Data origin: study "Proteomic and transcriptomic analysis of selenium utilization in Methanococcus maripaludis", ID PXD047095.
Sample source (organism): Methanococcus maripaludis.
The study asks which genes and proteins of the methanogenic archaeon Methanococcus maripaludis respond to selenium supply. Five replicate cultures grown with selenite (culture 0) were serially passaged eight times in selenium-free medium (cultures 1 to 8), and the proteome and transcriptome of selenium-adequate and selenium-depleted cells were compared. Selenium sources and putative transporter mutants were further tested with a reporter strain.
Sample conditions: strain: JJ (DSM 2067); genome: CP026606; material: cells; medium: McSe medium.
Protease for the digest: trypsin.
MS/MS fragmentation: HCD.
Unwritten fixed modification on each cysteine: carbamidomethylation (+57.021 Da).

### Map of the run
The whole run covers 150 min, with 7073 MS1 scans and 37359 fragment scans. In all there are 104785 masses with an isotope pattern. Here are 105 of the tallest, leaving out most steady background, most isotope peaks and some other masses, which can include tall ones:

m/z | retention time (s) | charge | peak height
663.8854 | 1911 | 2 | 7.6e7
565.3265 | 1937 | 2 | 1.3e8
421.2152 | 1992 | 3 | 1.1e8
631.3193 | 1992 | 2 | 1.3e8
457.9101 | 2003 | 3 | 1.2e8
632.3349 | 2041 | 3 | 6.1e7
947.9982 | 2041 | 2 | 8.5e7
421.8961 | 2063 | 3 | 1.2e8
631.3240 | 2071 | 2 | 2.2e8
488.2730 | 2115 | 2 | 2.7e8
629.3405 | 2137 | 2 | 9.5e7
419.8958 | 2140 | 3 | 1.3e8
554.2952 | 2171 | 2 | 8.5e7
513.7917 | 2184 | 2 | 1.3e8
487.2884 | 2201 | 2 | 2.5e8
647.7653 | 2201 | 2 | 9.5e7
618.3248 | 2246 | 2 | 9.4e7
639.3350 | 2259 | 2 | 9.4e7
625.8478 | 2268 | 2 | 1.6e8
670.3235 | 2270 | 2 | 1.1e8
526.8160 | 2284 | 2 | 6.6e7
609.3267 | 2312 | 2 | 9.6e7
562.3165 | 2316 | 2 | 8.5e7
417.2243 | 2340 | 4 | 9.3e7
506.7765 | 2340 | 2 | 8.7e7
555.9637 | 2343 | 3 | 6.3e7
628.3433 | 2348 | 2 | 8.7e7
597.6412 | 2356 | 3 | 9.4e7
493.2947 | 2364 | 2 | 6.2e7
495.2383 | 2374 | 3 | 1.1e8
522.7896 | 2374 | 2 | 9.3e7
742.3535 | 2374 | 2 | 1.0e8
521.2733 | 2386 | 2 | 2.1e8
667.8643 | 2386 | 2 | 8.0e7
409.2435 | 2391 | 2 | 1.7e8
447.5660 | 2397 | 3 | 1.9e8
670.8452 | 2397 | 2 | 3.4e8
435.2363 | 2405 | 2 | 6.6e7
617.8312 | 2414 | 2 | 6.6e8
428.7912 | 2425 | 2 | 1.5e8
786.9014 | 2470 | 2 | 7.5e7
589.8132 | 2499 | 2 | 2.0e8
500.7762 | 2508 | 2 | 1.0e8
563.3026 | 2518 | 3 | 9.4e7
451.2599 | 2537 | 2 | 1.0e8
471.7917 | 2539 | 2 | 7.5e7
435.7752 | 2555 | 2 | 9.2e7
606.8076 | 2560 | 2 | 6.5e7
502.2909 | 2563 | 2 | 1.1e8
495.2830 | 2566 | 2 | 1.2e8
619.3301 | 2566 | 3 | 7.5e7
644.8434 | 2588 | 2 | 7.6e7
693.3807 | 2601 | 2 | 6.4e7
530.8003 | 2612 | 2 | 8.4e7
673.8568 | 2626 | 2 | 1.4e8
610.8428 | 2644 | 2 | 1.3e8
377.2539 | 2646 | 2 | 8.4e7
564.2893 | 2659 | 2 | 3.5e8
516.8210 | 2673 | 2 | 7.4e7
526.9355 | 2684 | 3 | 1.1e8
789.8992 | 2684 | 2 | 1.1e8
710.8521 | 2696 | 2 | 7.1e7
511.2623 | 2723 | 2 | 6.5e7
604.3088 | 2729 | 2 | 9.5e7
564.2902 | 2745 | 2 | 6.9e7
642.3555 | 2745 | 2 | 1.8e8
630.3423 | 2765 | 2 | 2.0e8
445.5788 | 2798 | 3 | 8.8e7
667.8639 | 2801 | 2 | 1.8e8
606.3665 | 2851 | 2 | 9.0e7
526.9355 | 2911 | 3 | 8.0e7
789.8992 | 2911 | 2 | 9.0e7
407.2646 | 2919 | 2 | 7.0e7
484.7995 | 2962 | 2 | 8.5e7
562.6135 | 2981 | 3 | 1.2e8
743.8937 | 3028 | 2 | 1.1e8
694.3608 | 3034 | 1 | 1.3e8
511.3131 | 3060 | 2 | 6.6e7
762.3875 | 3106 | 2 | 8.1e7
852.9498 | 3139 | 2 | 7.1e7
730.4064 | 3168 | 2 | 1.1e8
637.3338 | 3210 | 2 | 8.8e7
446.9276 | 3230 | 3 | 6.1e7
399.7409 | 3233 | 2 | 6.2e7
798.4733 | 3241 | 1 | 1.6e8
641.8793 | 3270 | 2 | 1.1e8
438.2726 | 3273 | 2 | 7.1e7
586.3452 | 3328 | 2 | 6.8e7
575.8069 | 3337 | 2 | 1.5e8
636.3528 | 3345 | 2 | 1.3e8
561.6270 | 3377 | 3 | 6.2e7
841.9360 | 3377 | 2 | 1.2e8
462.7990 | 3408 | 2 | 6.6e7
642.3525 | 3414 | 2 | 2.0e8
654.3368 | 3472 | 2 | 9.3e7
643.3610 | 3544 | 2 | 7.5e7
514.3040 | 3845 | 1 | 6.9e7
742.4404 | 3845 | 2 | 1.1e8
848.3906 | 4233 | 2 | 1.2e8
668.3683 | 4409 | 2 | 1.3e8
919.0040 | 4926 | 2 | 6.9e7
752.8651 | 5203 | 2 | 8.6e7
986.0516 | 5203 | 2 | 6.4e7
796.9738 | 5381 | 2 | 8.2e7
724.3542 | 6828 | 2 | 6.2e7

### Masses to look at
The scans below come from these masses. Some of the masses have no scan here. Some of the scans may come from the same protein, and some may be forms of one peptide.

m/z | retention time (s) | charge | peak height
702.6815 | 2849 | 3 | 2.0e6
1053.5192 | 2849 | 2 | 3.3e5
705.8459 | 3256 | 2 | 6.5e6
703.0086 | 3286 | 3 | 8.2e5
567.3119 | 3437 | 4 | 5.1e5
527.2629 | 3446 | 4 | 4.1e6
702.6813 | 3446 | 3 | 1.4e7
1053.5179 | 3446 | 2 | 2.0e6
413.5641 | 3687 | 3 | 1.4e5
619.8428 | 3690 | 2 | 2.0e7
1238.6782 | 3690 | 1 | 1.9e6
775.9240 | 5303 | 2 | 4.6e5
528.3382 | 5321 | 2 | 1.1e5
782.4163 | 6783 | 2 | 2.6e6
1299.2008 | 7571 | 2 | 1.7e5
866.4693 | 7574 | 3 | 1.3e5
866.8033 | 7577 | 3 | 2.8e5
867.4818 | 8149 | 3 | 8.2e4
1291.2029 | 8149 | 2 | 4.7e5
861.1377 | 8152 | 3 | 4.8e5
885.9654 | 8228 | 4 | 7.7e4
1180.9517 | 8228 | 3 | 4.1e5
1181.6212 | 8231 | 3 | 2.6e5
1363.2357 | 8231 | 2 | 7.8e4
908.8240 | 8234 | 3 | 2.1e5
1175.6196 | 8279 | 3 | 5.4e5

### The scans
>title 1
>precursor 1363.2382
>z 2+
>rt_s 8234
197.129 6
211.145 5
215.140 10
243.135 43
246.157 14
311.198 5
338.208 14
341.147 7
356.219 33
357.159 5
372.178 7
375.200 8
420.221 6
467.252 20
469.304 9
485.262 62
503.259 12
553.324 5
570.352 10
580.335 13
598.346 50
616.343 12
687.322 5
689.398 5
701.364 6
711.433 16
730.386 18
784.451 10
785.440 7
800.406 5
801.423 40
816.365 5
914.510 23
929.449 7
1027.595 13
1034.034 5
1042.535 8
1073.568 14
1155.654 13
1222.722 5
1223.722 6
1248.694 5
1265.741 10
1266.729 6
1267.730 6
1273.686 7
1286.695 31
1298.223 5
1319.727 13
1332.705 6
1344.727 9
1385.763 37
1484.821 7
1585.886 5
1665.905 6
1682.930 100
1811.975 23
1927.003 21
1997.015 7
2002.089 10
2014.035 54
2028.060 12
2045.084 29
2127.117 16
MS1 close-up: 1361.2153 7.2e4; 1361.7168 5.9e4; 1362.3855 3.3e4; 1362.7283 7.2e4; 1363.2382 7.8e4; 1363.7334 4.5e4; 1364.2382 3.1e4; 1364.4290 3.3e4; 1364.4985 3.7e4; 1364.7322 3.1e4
Peptide call: EIIELISDEPTVVMQLIANLQEAR isolated at M+1 (confident)
Protein: DNA-directed RNA polymerase (rpoB_2, A0A2L1CD67)
Fragment annotation:
215.140: a2
243.135: b2
246.157: y2
338.208: b3-H2O
356.219: b3
375.200: y3
467.252: b4-H2O
469.304: IIEL internal
485.262: b4
503.259: y4
570.352: a5
580.335: b5-H2O
598.346: b5
616.343: y5
711.433: b6
730.386: y6
801.423: y7
914.510: y8
1027.595: y9
1042.535: b9
1155.654: y10
1286.695: y11
1298.223: y23++
1385.763: y12
1484.821: y13
1585.886: y14
1665.905: y15-NH3
1682.930: y15
1811.975: y16
1927.003: y17
1997.015: y18-NH3
2014.035: y18
2127.117: y19

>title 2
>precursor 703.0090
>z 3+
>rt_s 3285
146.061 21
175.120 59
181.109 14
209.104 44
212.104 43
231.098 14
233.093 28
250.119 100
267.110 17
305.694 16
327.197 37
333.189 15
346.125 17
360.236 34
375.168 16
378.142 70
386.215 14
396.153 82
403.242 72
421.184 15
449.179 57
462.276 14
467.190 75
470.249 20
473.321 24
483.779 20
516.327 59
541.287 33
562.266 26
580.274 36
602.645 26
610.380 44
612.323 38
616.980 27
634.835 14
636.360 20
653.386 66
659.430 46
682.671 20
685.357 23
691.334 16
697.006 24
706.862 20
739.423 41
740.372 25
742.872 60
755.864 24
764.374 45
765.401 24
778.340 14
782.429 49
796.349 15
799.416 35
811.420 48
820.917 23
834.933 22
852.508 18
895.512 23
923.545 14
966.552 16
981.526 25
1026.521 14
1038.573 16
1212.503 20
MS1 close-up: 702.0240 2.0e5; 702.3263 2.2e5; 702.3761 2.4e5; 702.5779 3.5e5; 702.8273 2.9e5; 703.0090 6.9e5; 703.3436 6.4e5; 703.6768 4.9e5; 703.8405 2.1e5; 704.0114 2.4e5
Peptide call: unidentified

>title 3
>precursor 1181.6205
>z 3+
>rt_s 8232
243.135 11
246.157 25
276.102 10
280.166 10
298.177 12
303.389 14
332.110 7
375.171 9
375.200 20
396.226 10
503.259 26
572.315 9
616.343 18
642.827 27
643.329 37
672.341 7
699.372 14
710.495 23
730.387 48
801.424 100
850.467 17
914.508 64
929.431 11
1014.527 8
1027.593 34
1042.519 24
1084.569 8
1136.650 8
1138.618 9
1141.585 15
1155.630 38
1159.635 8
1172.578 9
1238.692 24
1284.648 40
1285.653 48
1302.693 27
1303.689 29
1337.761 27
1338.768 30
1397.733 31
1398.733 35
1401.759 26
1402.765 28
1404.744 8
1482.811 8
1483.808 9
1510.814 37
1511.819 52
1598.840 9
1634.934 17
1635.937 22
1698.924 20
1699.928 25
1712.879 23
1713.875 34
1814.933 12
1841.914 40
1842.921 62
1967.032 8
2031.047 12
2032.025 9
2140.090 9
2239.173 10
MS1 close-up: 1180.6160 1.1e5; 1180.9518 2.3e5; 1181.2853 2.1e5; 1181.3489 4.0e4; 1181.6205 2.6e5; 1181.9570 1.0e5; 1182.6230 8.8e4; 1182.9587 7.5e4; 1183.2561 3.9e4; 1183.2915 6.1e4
Peptide call: ALGAESDREIIELISDEPTVVM[+15.9949]QLIANLQEAR isolated at M+3 (confident)
Protein: DNA-directed RNA polymerase (rpoB_2, A0A2L1CD67)
Fragment annotation:
243.135: EI internal
246.157: y2
276.102: M[+15.9949]Q internal
280.166: PTV-H2O internal
298.177: PTV internal
332.110: ESD internal
375.171: VM[+15.9949]Q internal
375.200: y3
503.259: y4
616.343: y5
642.827: b12++
643.329: y11-NH3++
672.341: PTVVM[+15.9949]Q internal
699.372: b13++
730.387: y6
801.424: y7
914.508: y8
929.431: b9
1014.527: a10
1027.593: y9
1042.519: b10
1138.618: y10-NH3
1238.692: y11-CH4SO
1284.648: b12
1285.653: y11-NH3
1302.693: y11
1303.689: y11 13C
1337.761: y12-CH4SO
1338.768: y12-CH4SO 13C
1397.733: b13
1398.733: b13 13C
1401.759: y12
1402.765: y12 13C
1482.811: y13-H2O
1483.808: y13-NH3
1510.814: b14
1511.819: b14 13C
1634.934: y15-CH4SO
1635.937: y15-CH4SO 13C
1698.924: y15
1699.928: y15 13C
1712.879: b16
1713.875: b16 13C
1841.914: b17
1842.921: b17 13C
2239.173: y20-NH3

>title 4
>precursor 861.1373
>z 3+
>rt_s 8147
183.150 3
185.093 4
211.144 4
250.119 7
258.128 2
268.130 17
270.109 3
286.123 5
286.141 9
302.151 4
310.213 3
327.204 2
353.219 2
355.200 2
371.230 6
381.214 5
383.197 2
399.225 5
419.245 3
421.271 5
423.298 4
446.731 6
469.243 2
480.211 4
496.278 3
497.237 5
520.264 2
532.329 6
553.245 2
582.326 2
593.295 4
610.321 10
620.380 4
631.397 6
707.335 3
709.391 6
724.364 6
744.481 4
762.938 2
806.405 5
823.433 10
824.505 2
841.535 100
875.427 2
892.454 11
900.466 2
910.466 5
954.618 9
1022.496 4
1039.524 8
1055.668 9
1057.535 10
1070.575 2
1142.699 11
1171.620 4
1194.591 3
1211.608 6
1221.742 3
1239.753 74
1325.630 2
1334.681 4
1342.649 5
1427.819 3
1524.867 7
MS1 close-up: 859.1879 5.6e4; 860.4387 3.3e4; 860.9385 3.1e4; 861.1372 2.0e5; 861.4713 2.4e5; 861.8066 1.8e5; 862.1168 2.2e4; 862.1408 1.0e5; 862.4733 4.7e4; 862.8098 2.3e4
Peptide call: NPDGLLNVSFPGMPSTIPLVILMR (confident)
Protein: DNA-directed RNA polymerase (rpoB_2, A0A2L1CD67)
Fragment annotation:
183.150: IP-CO internal
185.093: PS internal
211.144: IP internal
270.109: PDG internal
286.123: PGM internal
286.141: DGL internal
302.151: FPG internal
310.213: PLV internal
327.204: LNV internal
399.225: DGLL internal
419.245: y3
421.271: y7++
423.298: IPLV internal
469.243: a5
480.211: b5-NH3
496.278: PDGLL internal
497.237: b5
532.329: y4
582.326: a6
593.295: b6-NH3
610.321: b6
620.380: y11++
631.397: y5
707.335: b7-NH3
724.364: b7
744.481: y6
762.938: y14++
806.405: b8-NH3
823.433: b8
824.505: y7-NH3
841.535: y7
892.454: b9-H2O
910.466: b9
954.618: y8
1039.524: b10-H2O
1055.668: y9
1057.535: b10
1142.699: y10
1194.591: b12-NH3
1211.608: b12
1221.742: y11-H2O
1239.753: y11
1325.630: b13-NH3
1342.649: b13
1427.819: y13
1524.867: y14

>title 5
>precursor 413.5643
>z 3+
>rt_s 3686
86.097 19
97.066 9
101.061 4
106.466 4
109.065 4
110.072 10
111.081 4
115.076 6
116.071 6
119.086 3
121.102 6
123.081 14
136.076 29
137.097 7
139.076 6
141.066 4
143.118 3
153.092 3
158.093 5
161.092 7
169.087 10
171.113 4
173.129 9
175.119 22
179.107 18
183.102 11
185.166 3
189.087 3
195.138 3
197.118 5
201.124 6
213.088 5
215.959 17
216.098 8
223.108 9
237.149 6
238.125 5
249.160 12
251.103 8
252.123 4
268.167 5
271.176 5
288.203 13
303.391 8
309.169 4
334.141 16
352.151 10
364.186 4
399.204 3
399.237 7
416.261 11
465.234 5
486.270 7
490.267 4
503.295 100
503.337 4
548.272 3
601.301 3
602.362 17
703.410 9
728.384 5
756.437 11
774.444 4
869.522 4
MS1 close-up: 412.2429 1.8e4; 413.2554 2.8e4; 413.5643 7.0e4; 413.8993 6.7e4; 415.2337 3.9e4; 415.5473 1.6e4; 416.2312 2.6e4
Peptide call: TSYLATVSQLR (confident)
Protein: DNA-directed RNA polymerase (rpoB_2, A0A2L1CD67)
Fragment annotation:
86.097: imm L/I
136.076: imm Y
158.093: y1-NH3
161.092: a2
173.129: TV-CO internal
175.119: y1
189.087: b2
201.124: TV internal
216.098: SQ internal
223.108: SY-CO internal
251.103: SY internal
271.176: y2-NH3
288.203: y2
334.141: b3-H2O
352.151: b3
364.186: SYL internal
399.237: y3-NH3
416.261: y3
465.234: b4
486.270: y4-NH3
503.295: y4
602.362: y5
703.410: y6
756.437: y7-H2O
774.444: y7
869.522: y8-H2O

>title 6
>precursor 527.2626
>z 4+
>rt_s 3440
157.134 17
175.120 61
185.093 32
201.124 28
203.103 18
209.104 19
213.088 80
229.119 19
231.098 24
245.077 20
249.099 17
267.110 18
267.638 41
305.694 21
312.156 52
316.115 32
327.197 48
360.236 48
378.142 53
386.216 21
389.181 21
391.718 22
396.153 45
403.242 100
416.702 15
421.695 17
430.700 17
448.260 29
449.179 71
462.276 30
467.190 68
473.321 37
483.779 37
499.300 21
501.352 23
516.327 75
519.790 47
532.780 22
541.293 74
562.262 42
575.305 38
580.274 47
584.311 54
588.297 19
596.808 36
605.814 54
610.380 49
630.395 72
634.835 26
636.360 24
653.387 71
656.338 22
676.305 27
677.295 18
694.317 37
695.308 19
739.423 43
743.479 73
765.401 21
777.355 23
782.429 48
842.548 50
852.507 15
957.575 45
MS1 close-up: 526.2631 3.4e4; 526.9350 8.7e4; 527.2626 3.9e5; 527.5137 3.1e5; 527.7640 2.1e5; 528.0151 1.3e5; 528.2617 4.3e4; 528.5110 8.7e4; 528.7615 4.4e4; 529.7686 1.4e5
Peptide call: EEHAINTTEDALEHIGK[+43.0058]R (probable)
Protein: DNA-directed RNA polymerase (rpoB_2, A0A2L1CD67)
Fragment annotation:
175.120: y1
185.093: TT-H2O internal
203.103: TT internal
209.104: HA internal
231.098: a2
245.077: ED internal
249.099: EH-H2O internal
267.110: EH internal
316.115: EDA internal
327.197: y5++
378.142: b3-H2O
386.216: y3-NH3
389.181: b7-H2O++
391.718: y6++
396.153: b3
403.242: y3
448.260: y7++
449.179: b4-H2O
467.190: b4
483.779: y8++
499.300: y4-NH3
516.327: y4
532.780: y9-NH3++
541.293: y9++
562.262: b5-H2O
580.274: b5
596.808: y10-H2O++
605.814: y10++
636.360: y5-NH3
653.387: y5
656.338: y11++
676.305: b6-H2O
677.295: b6-NH3
694.317: b6
765.401: y6-NH3
777.355: b7-H2O
782.429: y6

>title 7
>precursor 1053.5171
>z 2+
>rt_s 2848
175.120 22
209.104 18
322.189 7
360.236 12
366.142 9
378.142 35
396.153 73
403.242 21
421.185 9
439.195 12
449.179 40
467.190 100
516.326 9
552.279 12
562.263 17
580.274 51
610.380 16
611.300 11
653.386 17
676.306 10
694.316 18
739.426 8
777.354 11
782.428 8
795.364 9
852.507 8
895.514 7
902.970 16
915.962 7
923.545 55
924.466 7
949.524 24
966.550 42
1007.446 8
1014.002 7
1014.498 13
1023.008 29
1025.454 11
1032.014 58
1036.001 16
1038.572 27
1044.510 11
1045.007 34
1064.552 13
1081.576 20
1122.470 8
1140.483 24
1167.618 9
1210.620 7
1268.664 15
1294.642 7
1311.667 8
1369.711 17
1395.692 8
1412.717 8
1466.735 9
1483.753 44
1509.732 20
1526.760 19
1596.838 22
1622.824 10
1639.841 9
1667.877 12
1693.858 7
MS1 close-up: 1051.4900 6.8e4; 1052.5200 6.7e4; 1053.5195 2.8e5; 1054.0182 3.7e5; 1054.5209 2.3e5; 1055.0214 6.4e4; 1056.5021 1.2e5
Same neutral mass as scan 6, in a different charge state, but 10 min earlier. Shared peaks include scan 6's b4, b5, b6, y1, y3, y4, y5 and y6.
Peptide call: EEHAINTTEDALEHIGK[+43.0058]R (probable)
Protein: DNA-directed RNA polymerase (rpoB_2, A0A2L1CD67)
Fragment annotation:
175.120: y1
209.104: HA internal
322.189: HAI internal
378.142: b3-H2O
396.153: b3
403.242: y3
439.195: a4
449.179: b4-H2O
467.190: b4
516.326: y4
552.279: a5
562.263: b5-H2O
580.274: b5
653.386: y5
676.306: b6-H2O
694.316: b6
777.354: b7-H2O
782.428: y6
795.364: b7
895.514: y7
915.962: y16-NH3++
924.466: y16++
949.524: y8-NH3
966.550: y8
1007.446: b9-H2O
1025.454: b9
1044.510: precursor-H2O++
1045.007: precursor-NH3++
1064.552: y9-NH3
1081.576: y9
1122.470: b10-H2O
1140.483: b10
1210.620: y10
1294.642: y11-NH3
1311.667: y11
1395.692: y12-NH3
1412.717: y12
1509.732: y13-NH3
1526.760: y13
1622.824: y14-NH3
1639.841: y14
1693.858: y15-NH3

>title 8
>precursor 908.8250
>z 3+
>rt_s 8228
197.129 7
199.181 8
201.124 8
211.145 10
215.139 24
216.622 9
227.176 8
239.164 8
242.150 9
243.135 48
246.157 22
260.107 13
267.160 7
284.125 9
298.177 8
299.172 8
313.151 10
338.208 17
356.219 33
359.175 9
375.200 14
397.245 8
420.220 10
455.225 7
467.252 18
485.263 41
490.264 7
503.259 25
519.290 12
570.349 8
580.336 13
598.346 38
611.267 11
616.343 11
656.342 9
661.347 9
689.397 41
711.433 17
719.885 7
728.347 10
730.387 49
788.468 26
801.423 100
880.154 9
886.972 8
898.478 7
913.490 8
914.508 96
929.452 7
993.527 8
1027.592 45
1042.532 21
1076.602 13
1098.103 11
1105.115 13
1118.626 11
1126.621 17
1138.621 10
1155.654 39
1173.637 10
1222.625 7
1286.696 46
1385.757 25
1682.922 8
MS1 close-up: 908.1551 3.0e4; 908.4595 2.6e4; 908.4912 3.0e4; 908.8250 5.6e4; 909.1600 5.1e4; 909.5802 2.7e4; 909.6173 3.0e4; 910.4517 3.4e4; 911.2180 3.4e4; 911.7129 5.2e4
Peptide call: EIIELISDEPTVVMQLIANLQEAR (confident)
Protein: DNA-directed RNA polymerase (rpoB_2, A0A2L1CD67)
Fragment annotation:
199.181: II-CO internal
201.124: IS internal
215.139: a2
227.176: II internal
242.150: QL internal
243.135: b2
246.157: y2
260.107: MQ internal
298.177: PTV internal
299.172: IAN internal
338.208: b3-H2O
356.219: b3
359.175: VMQ internal
375.200: y3
397.245: PTVV internal
467.252: b4-H2O
485.263: b4
503.259: y4
570.349: a5
580.336: b5-H2O
598.346: b5
616.343: y5
656.342: PTVVMQ internal
711.433: b6
730.387: y6
801.423: y7
913.490: b8
914.508: y8
1027.592: y9
1042.532: b9
1138.621: y10-NH3
1155.654: y10
1222.625: b11-H2O
1286.696: y11
1385.757: y12
1682.922: y15

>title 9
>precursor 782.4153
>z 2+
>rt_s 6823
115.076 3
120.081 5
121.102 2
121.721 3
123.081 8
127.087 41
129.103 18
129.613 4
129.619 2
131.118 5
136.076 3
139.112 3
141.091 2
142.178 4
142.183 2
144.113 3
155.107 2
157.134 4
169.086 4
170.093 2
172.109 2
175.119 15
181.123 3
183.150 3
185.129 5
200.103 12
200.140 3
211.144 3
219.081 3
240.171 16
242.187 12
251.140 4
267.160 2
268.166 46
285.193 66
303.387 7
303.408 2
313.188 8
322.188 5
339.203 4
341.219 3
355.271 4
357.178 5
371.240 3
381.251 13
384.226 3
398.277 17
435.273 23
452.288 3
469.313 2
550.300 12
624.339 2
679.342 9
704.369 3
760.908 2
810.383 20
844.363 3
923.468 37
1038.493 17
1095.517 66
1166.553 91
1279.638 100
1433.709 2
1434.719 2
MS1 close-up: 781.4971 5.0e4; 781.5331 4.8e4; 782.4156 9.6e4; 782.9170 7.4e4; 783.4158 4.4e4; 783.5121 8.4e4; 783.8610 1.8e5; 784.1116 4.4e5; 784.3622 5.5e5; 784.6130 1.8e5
Peptide call: LK[+43.0058]LAGDLMEDLFR (probable)
Protein: DNA-directed RNA polymerase (rpoB_2, A0A2L1CD67)
Fragment annotation:
120.081: imm F
157.134: LA-CO internal
175.119: y1
185.129: LA internal
268.166: b2-NH3
285.193: b2
322.188: y2
357.178: LAGD internal
381.251: b3-NH3
398.277: b3
435.273: y3
452.288: b4-NH3
469.313: b4
550.300: y4
624.339: b6-NH3
679.342: y5
810.383: y6
923.468: y7
1038.493: y8
1095.517: y9
1166.553: y10
1279.638: y11
1433.709: y12-NH3
1434.719: y12-NH3 13C

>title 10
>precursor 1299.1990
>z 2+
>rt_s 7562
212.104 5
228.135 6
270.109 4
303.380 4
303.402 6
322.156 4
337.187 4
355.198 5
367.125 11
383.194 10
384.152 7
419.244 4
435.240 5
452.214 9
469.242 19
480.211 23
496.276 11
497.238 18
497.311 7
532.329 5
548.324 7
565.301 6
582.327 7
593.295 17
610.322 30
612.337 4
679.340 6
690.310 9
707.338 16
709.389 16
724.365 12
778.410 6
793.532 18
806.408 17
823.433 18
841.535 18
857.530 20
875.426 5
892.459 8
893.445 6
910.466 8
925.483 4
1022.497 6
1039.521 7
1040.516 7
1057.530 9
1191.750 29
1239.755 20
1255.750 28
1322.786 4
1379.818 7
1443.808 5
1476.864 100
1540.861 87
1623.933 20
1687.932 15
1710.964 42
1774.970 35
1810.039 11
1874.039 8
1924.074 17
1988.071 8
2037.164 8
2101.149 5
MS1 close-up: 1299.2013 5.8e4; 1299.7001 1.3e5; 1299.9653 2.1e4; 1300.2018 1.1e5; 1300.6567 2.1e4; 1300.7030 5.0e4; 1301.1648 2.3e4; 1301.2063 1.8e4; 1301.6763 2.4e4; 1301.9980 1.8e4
Against scan 4, this peptide measures about 15.99 Da heavier. The peaks in common include scan 4's b5, b6, b7, b8, b9 and b10. Moved by the same mass: scan 4's y3 to 435.240, y4 to 548.324, y7 to 857.530, y11 to 1255.750, y13 to 1443.808.
Peptide call: NPDGLLNVSFPGMPSTIPLVILM[+15.9949]R (probable)
Protein: DNA-directed RNA polymerase (rpoB_2, A0A2L1CD67)
Fragment annotation:
212.104: b2
228.135: LN internal
270.109: PDG internal
322.156: y2
367.125: b4-NH3
383.194: PDGL internal
384.152: b4
435.240: y3
469.242: a5
480.211: b5-NH3
496.276: PDGLL internal
497.238: b5
548.324: y4
582.327: a6
593.295: b6-NH3
610.322: b6
707.338: b7-NH3
724.365: b7
793.532: y7-CH4SO
806.408: b8-NH3
823.433: b8
857.530: y7
892.459: b9-H2O
893.445: b9-NH3
910.466: b9
1039.521: b10-H2O
1040.516: b10-NH3
1057.530: b10
1191.750: y11-CH4SO
1255.750: y11
1322.786: y12-CH4SO
1379.818: y13-CH4SO
1443.808: y13
1476.864: y14-CH4SO
1540.861: y14
1623.933: y15-CH4SO
1687.932: y15
1710.964: y16-CH4SO
1774.970: y16
1810.039: y17-CH4SO
1874.039: y17
1924.074: y18-CH4SO
1988.071: y18
2037.164: y19-CH4SO
2101.149: y19

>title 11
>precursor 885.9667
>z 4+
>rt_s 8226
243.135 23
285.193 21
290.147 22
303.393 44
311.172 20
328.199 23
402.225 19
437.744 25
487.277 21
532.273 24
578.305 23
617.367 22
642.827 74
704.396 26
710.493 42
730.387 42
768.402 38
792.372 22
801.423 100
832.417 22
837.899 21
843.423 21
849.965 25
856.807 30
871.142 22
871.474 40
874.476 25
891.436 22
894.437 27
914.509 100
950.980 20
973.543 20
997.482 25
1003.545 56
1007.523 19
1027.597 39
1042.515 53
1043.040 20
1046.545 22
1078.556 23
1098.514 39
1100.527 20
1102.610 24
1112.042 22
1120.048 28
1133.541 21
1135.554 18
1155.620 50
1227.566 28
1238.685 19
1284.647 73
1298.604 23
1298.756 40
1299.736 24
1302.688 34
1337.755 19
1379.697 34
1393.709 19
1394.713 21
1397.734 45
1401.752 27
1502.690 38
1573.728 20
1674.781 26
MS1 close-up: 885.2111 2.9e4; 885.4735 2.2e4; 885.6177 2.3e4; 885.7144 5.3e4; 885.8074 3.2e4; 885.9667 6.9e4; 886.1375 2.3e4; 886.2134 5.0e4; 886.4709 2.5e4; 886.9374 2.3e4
Peptide call: ALGAESDREIIELISDEPTVVM[+15.9949]QLIANLQEAR isolated at M+1 (probable)
Protein: DNA-directed RNA polymerase (rpoB_2, A0A2L1CD67)
Fragment annotation:
578.305: b11++
642.827: b12++
730.387: y6
801.423: y7
849.965: y15++
914.509: y8
1027.597: y9
1042.515: b10
1238.685: y11-CH4SO
1284.647: b12
1302.688: y11
1337.755: y12-CH4SO
1397.734: b13
1401.752: y12

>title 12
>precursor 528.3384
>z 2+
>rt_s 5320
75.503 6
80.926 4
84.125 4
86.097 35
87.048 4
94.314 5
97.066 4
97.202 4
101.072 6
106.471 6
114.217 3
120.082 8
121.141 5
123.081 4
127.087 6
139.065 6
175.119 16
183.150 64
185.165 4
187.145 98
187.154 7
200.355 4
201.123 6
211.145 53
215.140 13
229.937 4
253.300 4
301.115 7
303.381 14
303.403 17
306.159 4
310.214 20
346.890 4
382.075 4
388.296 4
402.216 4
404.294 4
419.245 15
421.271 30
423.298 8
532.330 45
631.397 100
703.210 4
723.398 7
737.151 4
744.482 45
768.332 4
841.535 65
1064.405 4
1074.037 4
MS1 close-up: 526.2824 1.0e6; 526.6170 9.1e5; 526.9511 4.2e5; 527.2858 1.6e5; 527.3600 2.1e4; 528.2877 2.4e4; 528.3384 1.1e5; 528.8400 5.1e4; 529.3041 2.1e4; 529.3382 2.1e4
Relative to scan 4, the neutral mass is about 1525.73 Da lighter. Recurring here: that scan's y3, y4, y5, y6, y7 and y7++.
Peptide call: TIPLVILMR (confident)
Protein: DNA-directed RNA polymerase (rpoB_2, A0A2L1CD67)
Fragment annotation:
86.097: imm L/I
175.119: y1
183.150: IP-CO internal
187.145: a2
211.145: IP internal
215.140: b2
306.159: y2
310.214: PLV internal
402.216: y3-NH3
419.245: y3
421.271: y7++
423.298: IPLV internal
532.330: y4
631.397: y5
744.482: y6
841.535: y7

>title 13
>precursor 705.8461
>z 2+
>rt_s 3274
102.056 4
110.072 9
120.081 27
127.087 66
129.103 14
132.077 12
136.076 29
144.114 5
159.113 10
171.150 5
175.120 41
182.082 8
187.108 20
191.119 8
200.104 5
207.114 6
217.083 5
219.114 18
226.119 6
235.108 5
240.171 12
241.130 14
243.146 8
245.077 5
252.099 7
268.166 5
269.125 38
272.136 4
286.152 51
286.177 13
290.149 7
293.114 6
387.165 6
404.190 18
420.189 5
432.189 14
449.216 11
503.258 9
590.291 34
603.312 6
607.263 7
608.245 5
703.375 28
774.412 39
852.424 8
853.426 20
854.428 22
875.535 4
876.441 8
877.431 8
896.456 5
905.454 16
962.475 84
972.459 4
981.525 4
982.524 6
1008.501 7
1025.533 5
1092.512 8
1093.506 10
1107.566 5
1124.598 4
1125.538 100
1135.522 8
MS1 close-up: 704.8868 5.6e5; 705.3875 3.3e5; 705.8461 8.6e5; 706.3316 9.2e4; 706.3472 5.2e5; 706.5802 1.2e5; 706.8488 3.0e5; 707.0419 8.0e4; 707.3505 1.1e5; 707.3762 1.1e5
Peptide call: NK[+43.0058]YGMALSVGGDR (likely); alternatively [+43.0058]-NKYGMALSVGGDR (unlikely)
Protein: Multimeric flavodoxin WrbA (HNP85_000874, A0A7J9RXI6)
Fragment annotation under the best match:
136.076: imm Y
159.113: SV-CO internal
175.120: y1
187.108: SV internal
269.125: b2-NH3
272.136: y2-H2O
286.152: b2
290.149: y2
387.165: y4-NH3
404.190: y4
432.189: b3-NH3
449.216: b3
503.258: y5
590.291: y6
703.375: y7
774.412: y8
905.454: y9
962.475: y10
1125.538: y11

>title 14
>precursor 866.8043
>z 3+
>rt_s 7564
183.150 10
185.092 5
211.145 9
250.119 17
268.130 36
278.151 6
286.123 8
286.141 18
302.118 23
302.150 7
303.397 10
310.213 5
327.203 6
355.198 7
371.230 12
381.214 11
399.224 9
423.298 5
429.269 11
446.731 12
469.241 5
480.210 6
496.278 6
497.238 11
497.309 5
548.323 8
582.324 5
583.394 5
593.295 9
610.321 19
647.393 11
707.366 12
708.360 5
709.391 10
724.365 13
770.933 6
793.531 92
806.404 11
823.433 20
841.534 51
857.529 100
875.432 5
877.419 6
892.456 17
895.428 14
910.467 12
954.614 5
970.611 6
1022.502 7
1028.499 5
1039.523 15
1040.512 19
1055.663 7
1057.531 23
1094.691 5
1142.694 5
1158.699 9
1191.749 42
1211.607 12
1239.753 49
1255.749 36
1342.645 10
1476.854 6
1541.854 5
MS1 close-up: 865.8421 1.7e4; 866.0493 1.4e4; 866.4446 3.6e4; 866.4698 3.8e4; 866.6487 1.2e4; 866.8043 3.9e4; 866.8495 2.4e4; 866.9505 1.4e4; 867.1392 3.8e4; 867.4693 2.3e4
Peptide call: NPDGLLNVSFPGMPSTIPLVILM[+15.9949]R isolated at M+1 (confident)
Protein: DNA-directed RNA polymerase (rpoB_2, A0A2L1CD67)
Fragment annotation:
183.150: IP-CO internal
185.092: PS internal
211.145: IP internal
286.123: PGM internal
286.141: DGL internal
302.150: FPG internal
310.213: PLV internal
327.203: LNV internal
399.224: DGLL internal
423.298: IPLV internal
429.269: y7++
469.241: a5
480.210: b5-NH3
496.278: PDGLL internal
497.238: b5
548.323: y4
582.324: a6
583.394: y5-CH4SO
593.295: b6-NH3
610.321: b6
647.393: y5
724.365: b7
770.933: y14++
793.531: y7-CH4SO
806.404: b8-NH3
823.433: b8
857.529: y7
892.456: b9-H2O
910.467: b9
970.611: y8
1039.523: b10-H2O
1040.512: b10-NH3
1057.531: b10
1094.691: y10-CH4SO
1158.699: y10
1191.749: y11-CH4SO
1211.607: b12
1255.749: y11
1342.645: b13
1476.854: y14-CH4SO

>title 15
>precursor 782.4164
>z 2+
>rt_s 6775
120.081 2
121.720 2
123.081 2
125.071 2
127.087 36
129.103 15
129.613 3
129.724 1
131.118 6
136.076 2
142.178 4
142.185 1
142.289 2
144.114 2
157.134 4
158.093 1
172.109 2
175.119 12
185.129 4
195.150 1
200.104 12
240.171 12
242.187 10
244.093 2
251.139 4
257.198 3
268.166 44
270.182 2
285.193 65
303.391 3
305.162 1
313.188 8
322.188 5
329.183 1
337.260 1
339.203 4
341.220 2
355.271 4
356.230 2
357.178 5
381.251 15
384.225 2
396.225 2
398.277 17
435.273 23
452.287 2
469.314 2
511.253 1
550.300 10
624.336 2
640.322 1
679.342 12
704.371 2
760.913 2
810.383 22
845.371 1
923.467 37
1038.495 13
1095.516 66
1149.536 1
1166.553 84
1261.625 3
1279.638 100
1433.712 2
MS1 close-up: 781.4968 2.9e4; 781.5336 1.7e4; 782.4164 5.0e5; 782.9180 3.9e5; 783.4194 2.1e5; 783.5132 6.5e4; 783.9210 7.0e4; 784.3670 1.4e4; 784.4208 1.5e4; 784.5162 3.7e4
The same precursor as scan 9. The peaks in common include that scan's y4, y5, y6, y7, y8, y9, y10 and y11.
Peptide call: LK[+43.0058]LAGDLMEDLFR (probable)
Protein: DNA-directed RNA polymerase (rpoB_2, A0A2L1CD67)
Fragment annotation:
120.081: imm F
157.134: LA-CO internal
158.093: y1-NH3
175.119: y1
185.129: LA internal
244.093: AGD internal
257.198: a2
268.166: b2-NH3
285.193: b2
305.162: y2-NH3
322.188: y2
356.230: K[+43.0058]LA internal
357.178: LAGD internal
381.251: b3-NH3
398.277: b3
435.273: y3
452.287: b4-NH3
469.314: b4
550.300: y4
624.336: b6-NH3
640.322: y11++
679.342: y5
810.383: y6
923.467: y7
1038.495: y8
1095.516: y9
1149.536: y10-NH3
1166.553: y10
1261.625: y11-H2O
1279.638: y11
1433.712: y12-NH3

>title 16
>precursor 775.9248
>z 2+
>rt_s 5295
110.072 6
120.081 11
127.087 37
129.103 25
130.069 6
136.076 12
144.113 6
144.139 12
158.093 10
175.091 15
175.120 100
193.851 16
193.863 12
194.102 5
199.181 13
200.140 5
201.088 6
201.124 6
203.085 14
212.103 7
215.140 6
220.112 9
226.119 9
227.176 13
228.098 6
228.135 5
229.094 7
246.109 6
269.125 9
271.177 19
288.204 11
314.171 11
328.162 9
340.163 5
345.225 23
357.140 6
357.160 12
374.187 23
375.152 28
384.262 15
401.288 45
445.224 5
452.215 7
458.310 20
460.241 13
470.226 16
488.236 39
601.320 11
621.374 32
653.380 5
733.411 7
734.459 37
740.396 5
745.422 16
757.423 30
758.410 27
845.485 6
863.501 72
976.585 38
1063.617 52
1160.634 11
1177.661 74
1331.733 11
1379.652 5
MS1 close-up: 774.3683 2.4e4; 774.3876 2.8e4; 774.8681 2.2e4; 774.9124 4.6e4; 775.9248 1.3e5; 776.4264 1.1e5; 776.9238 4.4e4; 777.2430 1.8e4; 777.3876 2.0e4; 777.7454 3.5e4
Peptide call: MAK[+43.0058]NSIELYLGLR (probable)
Protein: DNA-directed RNA polymerase (rpoB_2, A0A2L1CD67)
Fragment annotation:
136.076: imm Y
158.093: y1-NH3
175.091: a2
175.120: y1
201.124: SI internal
203.085: b2
271.177: y2-NH3
288.204: y2
345.225: y3
357.160: b3-NH3
374.187: b3
458.310: y4
621.374: y5
734.459: y6
845.485: y7-H2O
863.501: y7
976.585: y8
1063.617: y9
1160.634: y10-NH3
1177.661: y10
1331.733: y11-NH3

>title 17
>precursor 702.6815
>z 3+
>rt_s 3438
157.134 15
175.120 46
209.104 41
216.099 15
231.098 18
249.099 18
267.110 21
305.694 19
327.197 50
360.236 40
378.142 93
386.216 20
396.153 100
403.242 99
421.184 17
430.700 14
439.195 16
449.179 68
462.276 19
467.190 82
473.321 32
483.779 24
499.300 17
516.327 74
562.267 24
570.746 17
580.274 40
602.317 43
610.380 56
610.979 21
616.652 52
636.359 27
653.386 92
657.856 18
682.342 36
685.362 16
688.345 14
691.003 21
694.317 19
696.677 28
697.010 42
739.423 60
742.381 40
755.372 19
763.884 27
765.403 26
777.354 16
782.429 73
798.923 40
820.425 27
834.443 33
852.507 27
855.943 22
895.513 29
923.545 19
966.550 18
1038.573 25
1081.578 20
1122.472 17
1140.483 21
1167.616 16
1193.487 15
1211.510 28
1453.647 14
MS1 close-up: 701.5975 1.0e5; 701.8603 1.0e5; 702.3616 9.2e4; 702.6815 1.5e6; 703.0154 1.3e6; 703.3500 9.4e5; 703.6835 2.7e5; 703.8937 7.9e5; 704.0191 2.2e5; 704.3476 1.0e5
The same neutral mass as scan 6, at another charge and at about the same time. The peaks in common include scan 6's b6, y1, y3, y4, y5, y5++, y6 and y8++.
Peptide call: EEHAINTTEDALEHIGK[+43.0058]R (probable)
Protein: DNA-directed RNA polymerase (rpoB_2, A0A2L1CD67)
Fragment annotation:
175.120: y1
209.104: HA internal
216.099: NT internal
231.098: a2
249.099: EH-H2O internal
267.110: EH internal
327.197: y5++
378.142: b3-H2O
386.216: y3-NH3
396.153: b3
403.242: y3
439.195: a4
449.179: b4-H2O
467.190: b4
483.779: y8++
499.300: y4-NH3
516.327: y4
562.267: b5-H2O
570.746: b10++
580.274: b5
616.652: y16+++
636.359: y5-NH3
653.386: y5
694.317: b6
696.677: precursor-H2O+++
697.010: precursor-NH3+++
755.372: y13-NH3++
763.884: y13++
765.403: y6-NH3
777.354: b7-H2O
782.429: y6
820.425: y14++
855.943: y15++
895.513: y7
966.550: y8
1081.578: y9
1122.472: b10-H2O
1140.483: b10
1211.510: b11
1453.647: b13

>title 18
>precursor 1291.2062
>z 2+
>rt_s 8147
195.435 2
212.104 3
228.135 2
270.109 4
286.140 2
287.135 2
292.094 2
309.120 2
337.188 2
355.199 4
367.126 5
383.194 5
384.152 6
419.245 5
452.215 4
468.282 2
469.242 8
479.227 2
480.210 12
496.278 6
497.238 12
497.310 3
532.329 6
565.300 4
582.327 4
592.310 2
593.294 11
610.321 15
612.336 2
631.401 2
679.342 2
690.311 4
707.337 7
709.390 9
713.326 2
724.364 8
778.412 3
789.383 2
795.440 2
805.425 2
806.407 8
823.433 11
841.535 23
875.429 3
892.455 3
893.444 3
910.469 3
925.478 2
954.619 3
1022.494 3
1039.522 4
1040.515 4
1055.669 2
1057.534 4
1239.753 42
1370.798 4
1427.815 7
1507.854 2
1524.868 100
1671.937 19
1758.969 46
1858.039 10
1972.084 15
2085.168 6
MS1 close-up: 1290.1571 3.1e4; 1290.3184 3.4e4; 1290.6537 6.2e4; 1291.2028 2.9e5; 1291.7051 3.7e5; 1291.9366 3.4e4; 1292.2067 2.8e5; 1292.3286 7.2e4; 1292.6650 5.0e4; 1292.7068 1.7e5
The same neutral mass as scan 4, in a different charge state and at about the same time. The peaks in common include scan 4's y4, y5, y7, y8, y9, y11, y13 and y14.
Peptide call: NPDGLLNVSFPGMPSTIPLVILMR (confident)
Protein: DNA-directed RNA polymerase (rpoB_2, A0A2L1CD67)
Fragment annotation:
212.104: b2
228.135: LN internal
270.109: PDG internal
286.140: DGL internal
309.120: b3-H2O
367.126: b4-NH3
383.194: PDGL internal
384.152: b4
419.245: y3
469.242: a5
479.227: b5-H2O
480.210: b5-NH3
496.278: PDGLL internal
497.238: b5
532.329: y4
582.327: a6
592.310: b6-H2O
593.294: b6-NH3
610.321: b6
631.401: y5
707.337: b7-NH3
724.364: b7
795.440: a8
805.425: b8-H2O
806.407: b8-NH3
823.433: b8
841.535: y7
892.455: b9-H2O
893.444: b9-NH3
910.469: b9
954.619: y8
1039.522: b10-H2O
1040.515: b10-NH3
1055.669: y9
1057.534: b10
1239.753: y11
1370.798: y12
1427.815: y13
1507.854: y14-NH3
1524.868: y14
1671.937: y15
1758.969: y16
1858.039: y17
1972.084: y18
2085.168: y19

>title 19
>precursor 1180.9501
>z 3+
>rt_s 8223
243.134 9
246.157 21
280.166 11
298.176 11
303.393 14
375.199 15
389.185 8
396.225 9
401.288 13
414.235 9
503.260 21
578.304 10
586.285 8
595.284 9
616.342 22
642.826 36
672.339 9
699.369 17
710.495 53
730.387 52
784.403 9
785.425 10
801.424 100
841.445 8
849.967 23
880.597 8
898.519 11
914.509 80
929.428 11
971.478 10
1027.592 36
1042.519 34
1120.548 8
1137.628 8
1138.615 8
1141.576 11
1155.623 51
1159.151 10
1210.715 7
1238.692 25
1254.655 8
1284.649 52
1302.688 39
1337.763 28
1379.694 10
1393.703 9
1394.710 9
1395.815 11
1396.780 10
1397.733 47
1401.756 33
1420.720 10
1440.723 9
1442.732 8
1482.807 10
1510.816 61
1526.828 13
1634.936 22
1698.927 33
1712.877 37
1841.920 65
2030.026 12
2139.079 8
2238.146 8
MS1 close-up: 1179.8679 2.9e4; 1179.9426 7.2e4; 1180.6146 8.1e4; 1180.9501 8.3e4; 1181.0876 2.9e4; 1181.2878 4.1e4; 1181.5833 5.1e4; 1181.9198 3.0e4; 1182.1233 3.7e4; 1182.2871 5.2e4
Peptide call: ALGAESDREIIELISDEPTVVM[+15.9949]QLIANLQEAR isolated at M+1 (confident)
Protein: DNA-directed RNA polymerase (rpoB_2, A0A2L1CD67)
Fragment annotation:
243.134: EI internal
246.157: y2
280.166: PTV-H2O internal
298.176: PTV internal
375.199: y3
389.185: M[+15.9949]QL internal
503.260: y4
578.304: b11++
616.342: y5
642.826: b12++
672.339: PTVVM[+15.9949]Q internal
699.369: b13++
730.387: y6
784.403: y7-NH3
801.424: y7
849.967: y15++
914.509: y8
929.428: b9
1027.592: y9
1042.519: b10
1138.615: y10-NH3
1238.692: y11-CH4SO
1284.649: b12
1302.688: y11
1337.763: y12-CH4SO
1397.733: b13
1401.756: y12
1482.807: y13-H2O
1510.816: b14
1634.936: y15-CH4SO
1698.927: y15
1712.877: b16
1841.920: b17
2030.026: y18
2139.079: b20
2238.146: b21

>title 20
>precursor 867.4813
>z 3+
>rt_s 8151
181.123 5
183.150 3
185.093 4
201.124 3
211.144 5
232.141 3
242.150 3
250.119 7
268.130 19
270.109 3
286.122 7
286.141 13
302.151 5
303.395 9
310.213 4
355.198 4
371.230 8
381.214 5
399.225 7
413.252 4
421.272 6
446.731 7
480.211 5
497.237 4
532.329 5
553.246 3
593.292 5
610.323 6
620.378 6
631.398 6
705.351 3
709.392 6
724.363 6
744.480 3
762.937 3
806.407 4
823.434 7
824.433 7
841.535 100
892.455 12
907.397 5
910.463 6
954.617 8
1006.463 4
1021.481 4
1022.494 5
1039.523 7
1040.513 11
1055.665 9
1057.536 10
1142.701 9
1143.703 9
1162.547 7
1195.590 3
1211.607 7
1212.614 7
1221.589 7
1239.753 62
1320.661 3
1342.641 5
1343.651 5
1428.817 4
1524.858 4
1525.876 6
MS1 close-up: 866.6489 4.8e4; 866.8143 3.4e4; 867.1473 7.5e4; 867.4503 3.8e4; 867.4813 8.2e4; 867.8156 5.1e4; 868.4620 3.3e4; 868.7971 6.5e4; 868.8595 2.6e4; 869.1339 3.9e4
Peptide call: NPDGLLNVSFPGM[+15.9949]PSTIPLVILMR isolated at M+3 (probable)
Protein: DNA-directed RNA polymerase (rpoB_2, A0A2L1CD67)
Fragment annotation:
183.150: IP-CO internal
185.093: PS internal
211.144: IP internal
270.109: PDG internal
286.141: DGL internal
302.151: FPG internal
310.213: PLV internal
399.225: DGLL internal
421.272: y7++
480.211: b5-NH3
497.237: b5
532.329: y4
593.292: b6-NH3
610.323: b6
620.378: y11++
631.398: y5
724.363: b7
744.480: y6
806.407: b8-NH3
823.434: b8
824.433: b8 13C
841.535: y7
892.455: b9-H2O
910.463: b9
954.617: y8
1039.523: b10-H2O
1040.513: b10-NH3
1055.665: y9
1057.536: b10
1142.701: y10
1143.703: y10 13C
1211.607: b12
1212.614: b12 13C
1239.753: y11

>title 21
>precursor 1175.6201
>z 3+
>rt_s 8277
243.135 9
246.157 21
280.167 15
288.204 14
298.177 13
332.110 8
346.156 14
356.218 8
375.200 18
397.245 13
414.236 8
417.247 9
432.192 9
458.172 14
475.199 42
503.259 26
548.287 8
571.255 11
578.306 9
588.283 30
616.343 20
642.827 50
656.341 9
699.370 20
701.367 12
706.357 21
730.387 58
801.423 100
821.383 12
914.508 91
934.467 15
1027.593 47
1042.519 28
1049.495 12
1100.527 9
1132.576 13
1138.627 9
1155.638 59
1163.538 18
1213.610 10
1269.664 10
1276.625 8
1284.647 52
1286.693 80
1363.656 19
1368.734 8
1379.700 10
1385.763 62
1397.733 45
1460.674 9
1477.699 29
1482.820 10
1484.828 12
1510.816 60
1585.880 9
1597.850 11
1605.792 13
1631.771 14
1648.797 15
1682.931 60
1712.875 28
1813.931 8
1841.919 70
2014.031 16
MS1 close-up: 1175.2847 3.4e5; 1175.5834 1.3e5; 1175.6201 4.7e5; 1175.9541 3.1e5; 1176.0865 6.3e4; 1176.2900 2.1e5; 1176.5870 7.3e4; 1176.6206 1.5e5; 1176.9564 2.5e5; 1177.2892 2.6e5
Peptide call: ALGAESDREIIELISDEPTVVMQLIANLQEAR isolated at M+1 (confident)
Protein: DNA-directed RNA polymerase (rpoB_2, A0A2L1CD67)
Fragment annotation:
243.135: EI internal
246.157: y2
280.167: PTV-H2O internal
298.177: PTV internal
332.110: ESD internal
356.218: EII internal
375.200: y3
397.245: PTVV internal
503.259: y4
578.306: b11++
616.343: y5
642.827: b12++
656.341: PTVVMQ internal
699.370: b13++
730.387: y6
801.423: y7
914.508: y8
1027.593: y9
1042.519: b10
1138.627: y10-NH3
1269.664: y11-NH3
1284.647: b12
1286.693: y11
1368.734: y12-NH3
1385.763: y12
1397.733: b13
1482.820: a14
1484.828: y13
1510.816: b14
1585.880: y14
1597.850: b15
1682.931: y15
1712.875: b16
1813.931: a17
1841.919: b17
2014.031: y18

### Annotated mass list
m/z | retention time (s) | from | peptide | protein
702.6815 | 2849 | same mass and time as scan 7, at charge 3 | EEHAINTTEDALEHIGK[+43.0058]R | DNA-directed RNA polymerase (A0A2L1CD67)
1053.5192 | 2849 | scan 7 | EEHAINTTEDALEHIGK[+43.0058]R | DNA-directed RNA polymerase (A0A2L1CD67)
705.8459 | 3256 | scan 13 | NK[+43.0058]YGMALSVGGDR (site uncertain) | Multimeric flavodoxin WrbA (A0A7J9RXI6)
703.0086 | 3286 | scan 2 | unlabelled | -
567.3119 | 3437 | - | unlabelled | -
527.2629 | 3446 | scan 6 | EEHAINTTEDALEHIGK[+43.0058]R | DNA-directed RNA polymerase (A0A2L1CD67)
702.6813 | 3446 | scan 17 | EEHAINTTEDALEHIGK[+43.0058]R | DNA-directed RNA polymerase (A0A2L1CD67)
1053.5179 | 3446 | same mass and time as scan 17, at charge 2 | EEHAINTTEDALEHIGK[+43.0058]R | DNA-directed RNA polymerase (A0A2L1CD67)
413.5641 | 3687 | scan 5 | TSYLATVSQLR | DNA-directed RNA polymerase (A0A2L1CD67)
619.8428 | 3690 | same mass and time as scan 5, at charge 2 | TSYLATVSQLR | DNA-directed RNA polymerase (A0A2L1CD67)
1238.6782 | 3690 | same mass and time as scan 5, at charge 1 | TSYLATVSQLR | DNA-directed RNA polymerase (A0A2L1CD67)
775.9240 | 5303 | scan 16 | MAK[+43.0058]NSIELYLGLR | DNA-directed RNA polymerase (A0A2L1CD67)
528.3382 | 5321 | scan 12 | TIPLVILMR | DNA-directed RNA polymerase (A0A2L1CD67)
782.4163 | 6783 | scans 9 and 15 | LK[+43.0058]LAGDLMEDLFR | DNA-directed RNA polymerase (A0A2L1CD67)
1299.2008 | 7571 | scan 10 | NPDGLLNVSFPGMPSTIPLVILM[+15.9949]R | DNA-directed RNA polymerase (A0A2L1CD67)
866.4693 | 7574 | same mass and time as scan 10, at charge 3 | NPDGLLNVSFPGMPSTIPLVILM[+15.9949]R | DNA-directed RNA polymerase (A0A2L1CD67)
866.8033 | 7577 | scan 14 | NPDGLLNVSFPGMPSTIPLVILM[+15.9949]R isolated at M+1 | DNA-directed RNA polymerase (A0A2L1CD67)
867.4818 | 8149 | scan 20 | NPDGLLNVSFPGM[+15.9949]PSTIPLVILMR isolated at M+3 | DNA-directed RNA polymerase (A0A2L1CD67)
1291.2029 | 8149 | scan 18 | NPDGLLNVSFPGMPSTIPLVILMR | DNA-directed RNA polymerase (A0A2L1CD67)
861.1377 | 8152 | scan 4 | NPDGLLNVSFPGMPSTIPLVILMR | DNA-directed RNA polymerase (A0A2L1CD67)
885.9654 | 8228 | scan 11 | ALGAESDREIIELISDEPTVVM[+15.9949]QLIANLQEAR isolated at M+1 | DNA-directed RNA polymerase (A0A2L1CD67)
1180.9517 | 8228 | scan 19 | ALGAESDREIIELISDEPTVVM[+15.9949]QLIANLQEAR isolated at M+1 | DNA-directed RNA polymerase (A0A2L1CD67)
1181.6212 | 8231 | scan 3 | ALGAESDREIIELISDEPTVVM[+15.9949]QLIANLQEAR isolated at M+3 | DNA-directed RNA polymerase (A0A2L1CD67)
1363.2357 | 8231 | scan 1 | EIIELISDEPTVVMQLIANLQEAR isolated at M+1 | DNA-directed RNA polymerase (A0A2L1CD67)
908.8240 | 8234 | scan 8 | EIIELISDEPTVVMQLIANLQEAR | DNA-directed RNA polymerase (A0A2L1CD67)
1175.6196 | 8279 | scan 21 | ALGAESDREIIELISDEPTVVMQLIANLQEAR isolated at M+1 | DNA-directed RNA polymerase (A0A2L1CD67)

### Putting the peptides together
- Scans 1, 3, 4, 5, 6, 7, 8, 9, 10, 11, 12, 14, 15, 16, 17, 18, 19, 20 and 21: 8 peptides of DNA-directed RNA polymerase (rpoB_2, A0A2L1CD67). These scans cover residues 203-276, 319-331, 344-356 and 418-428 of its 499 residues.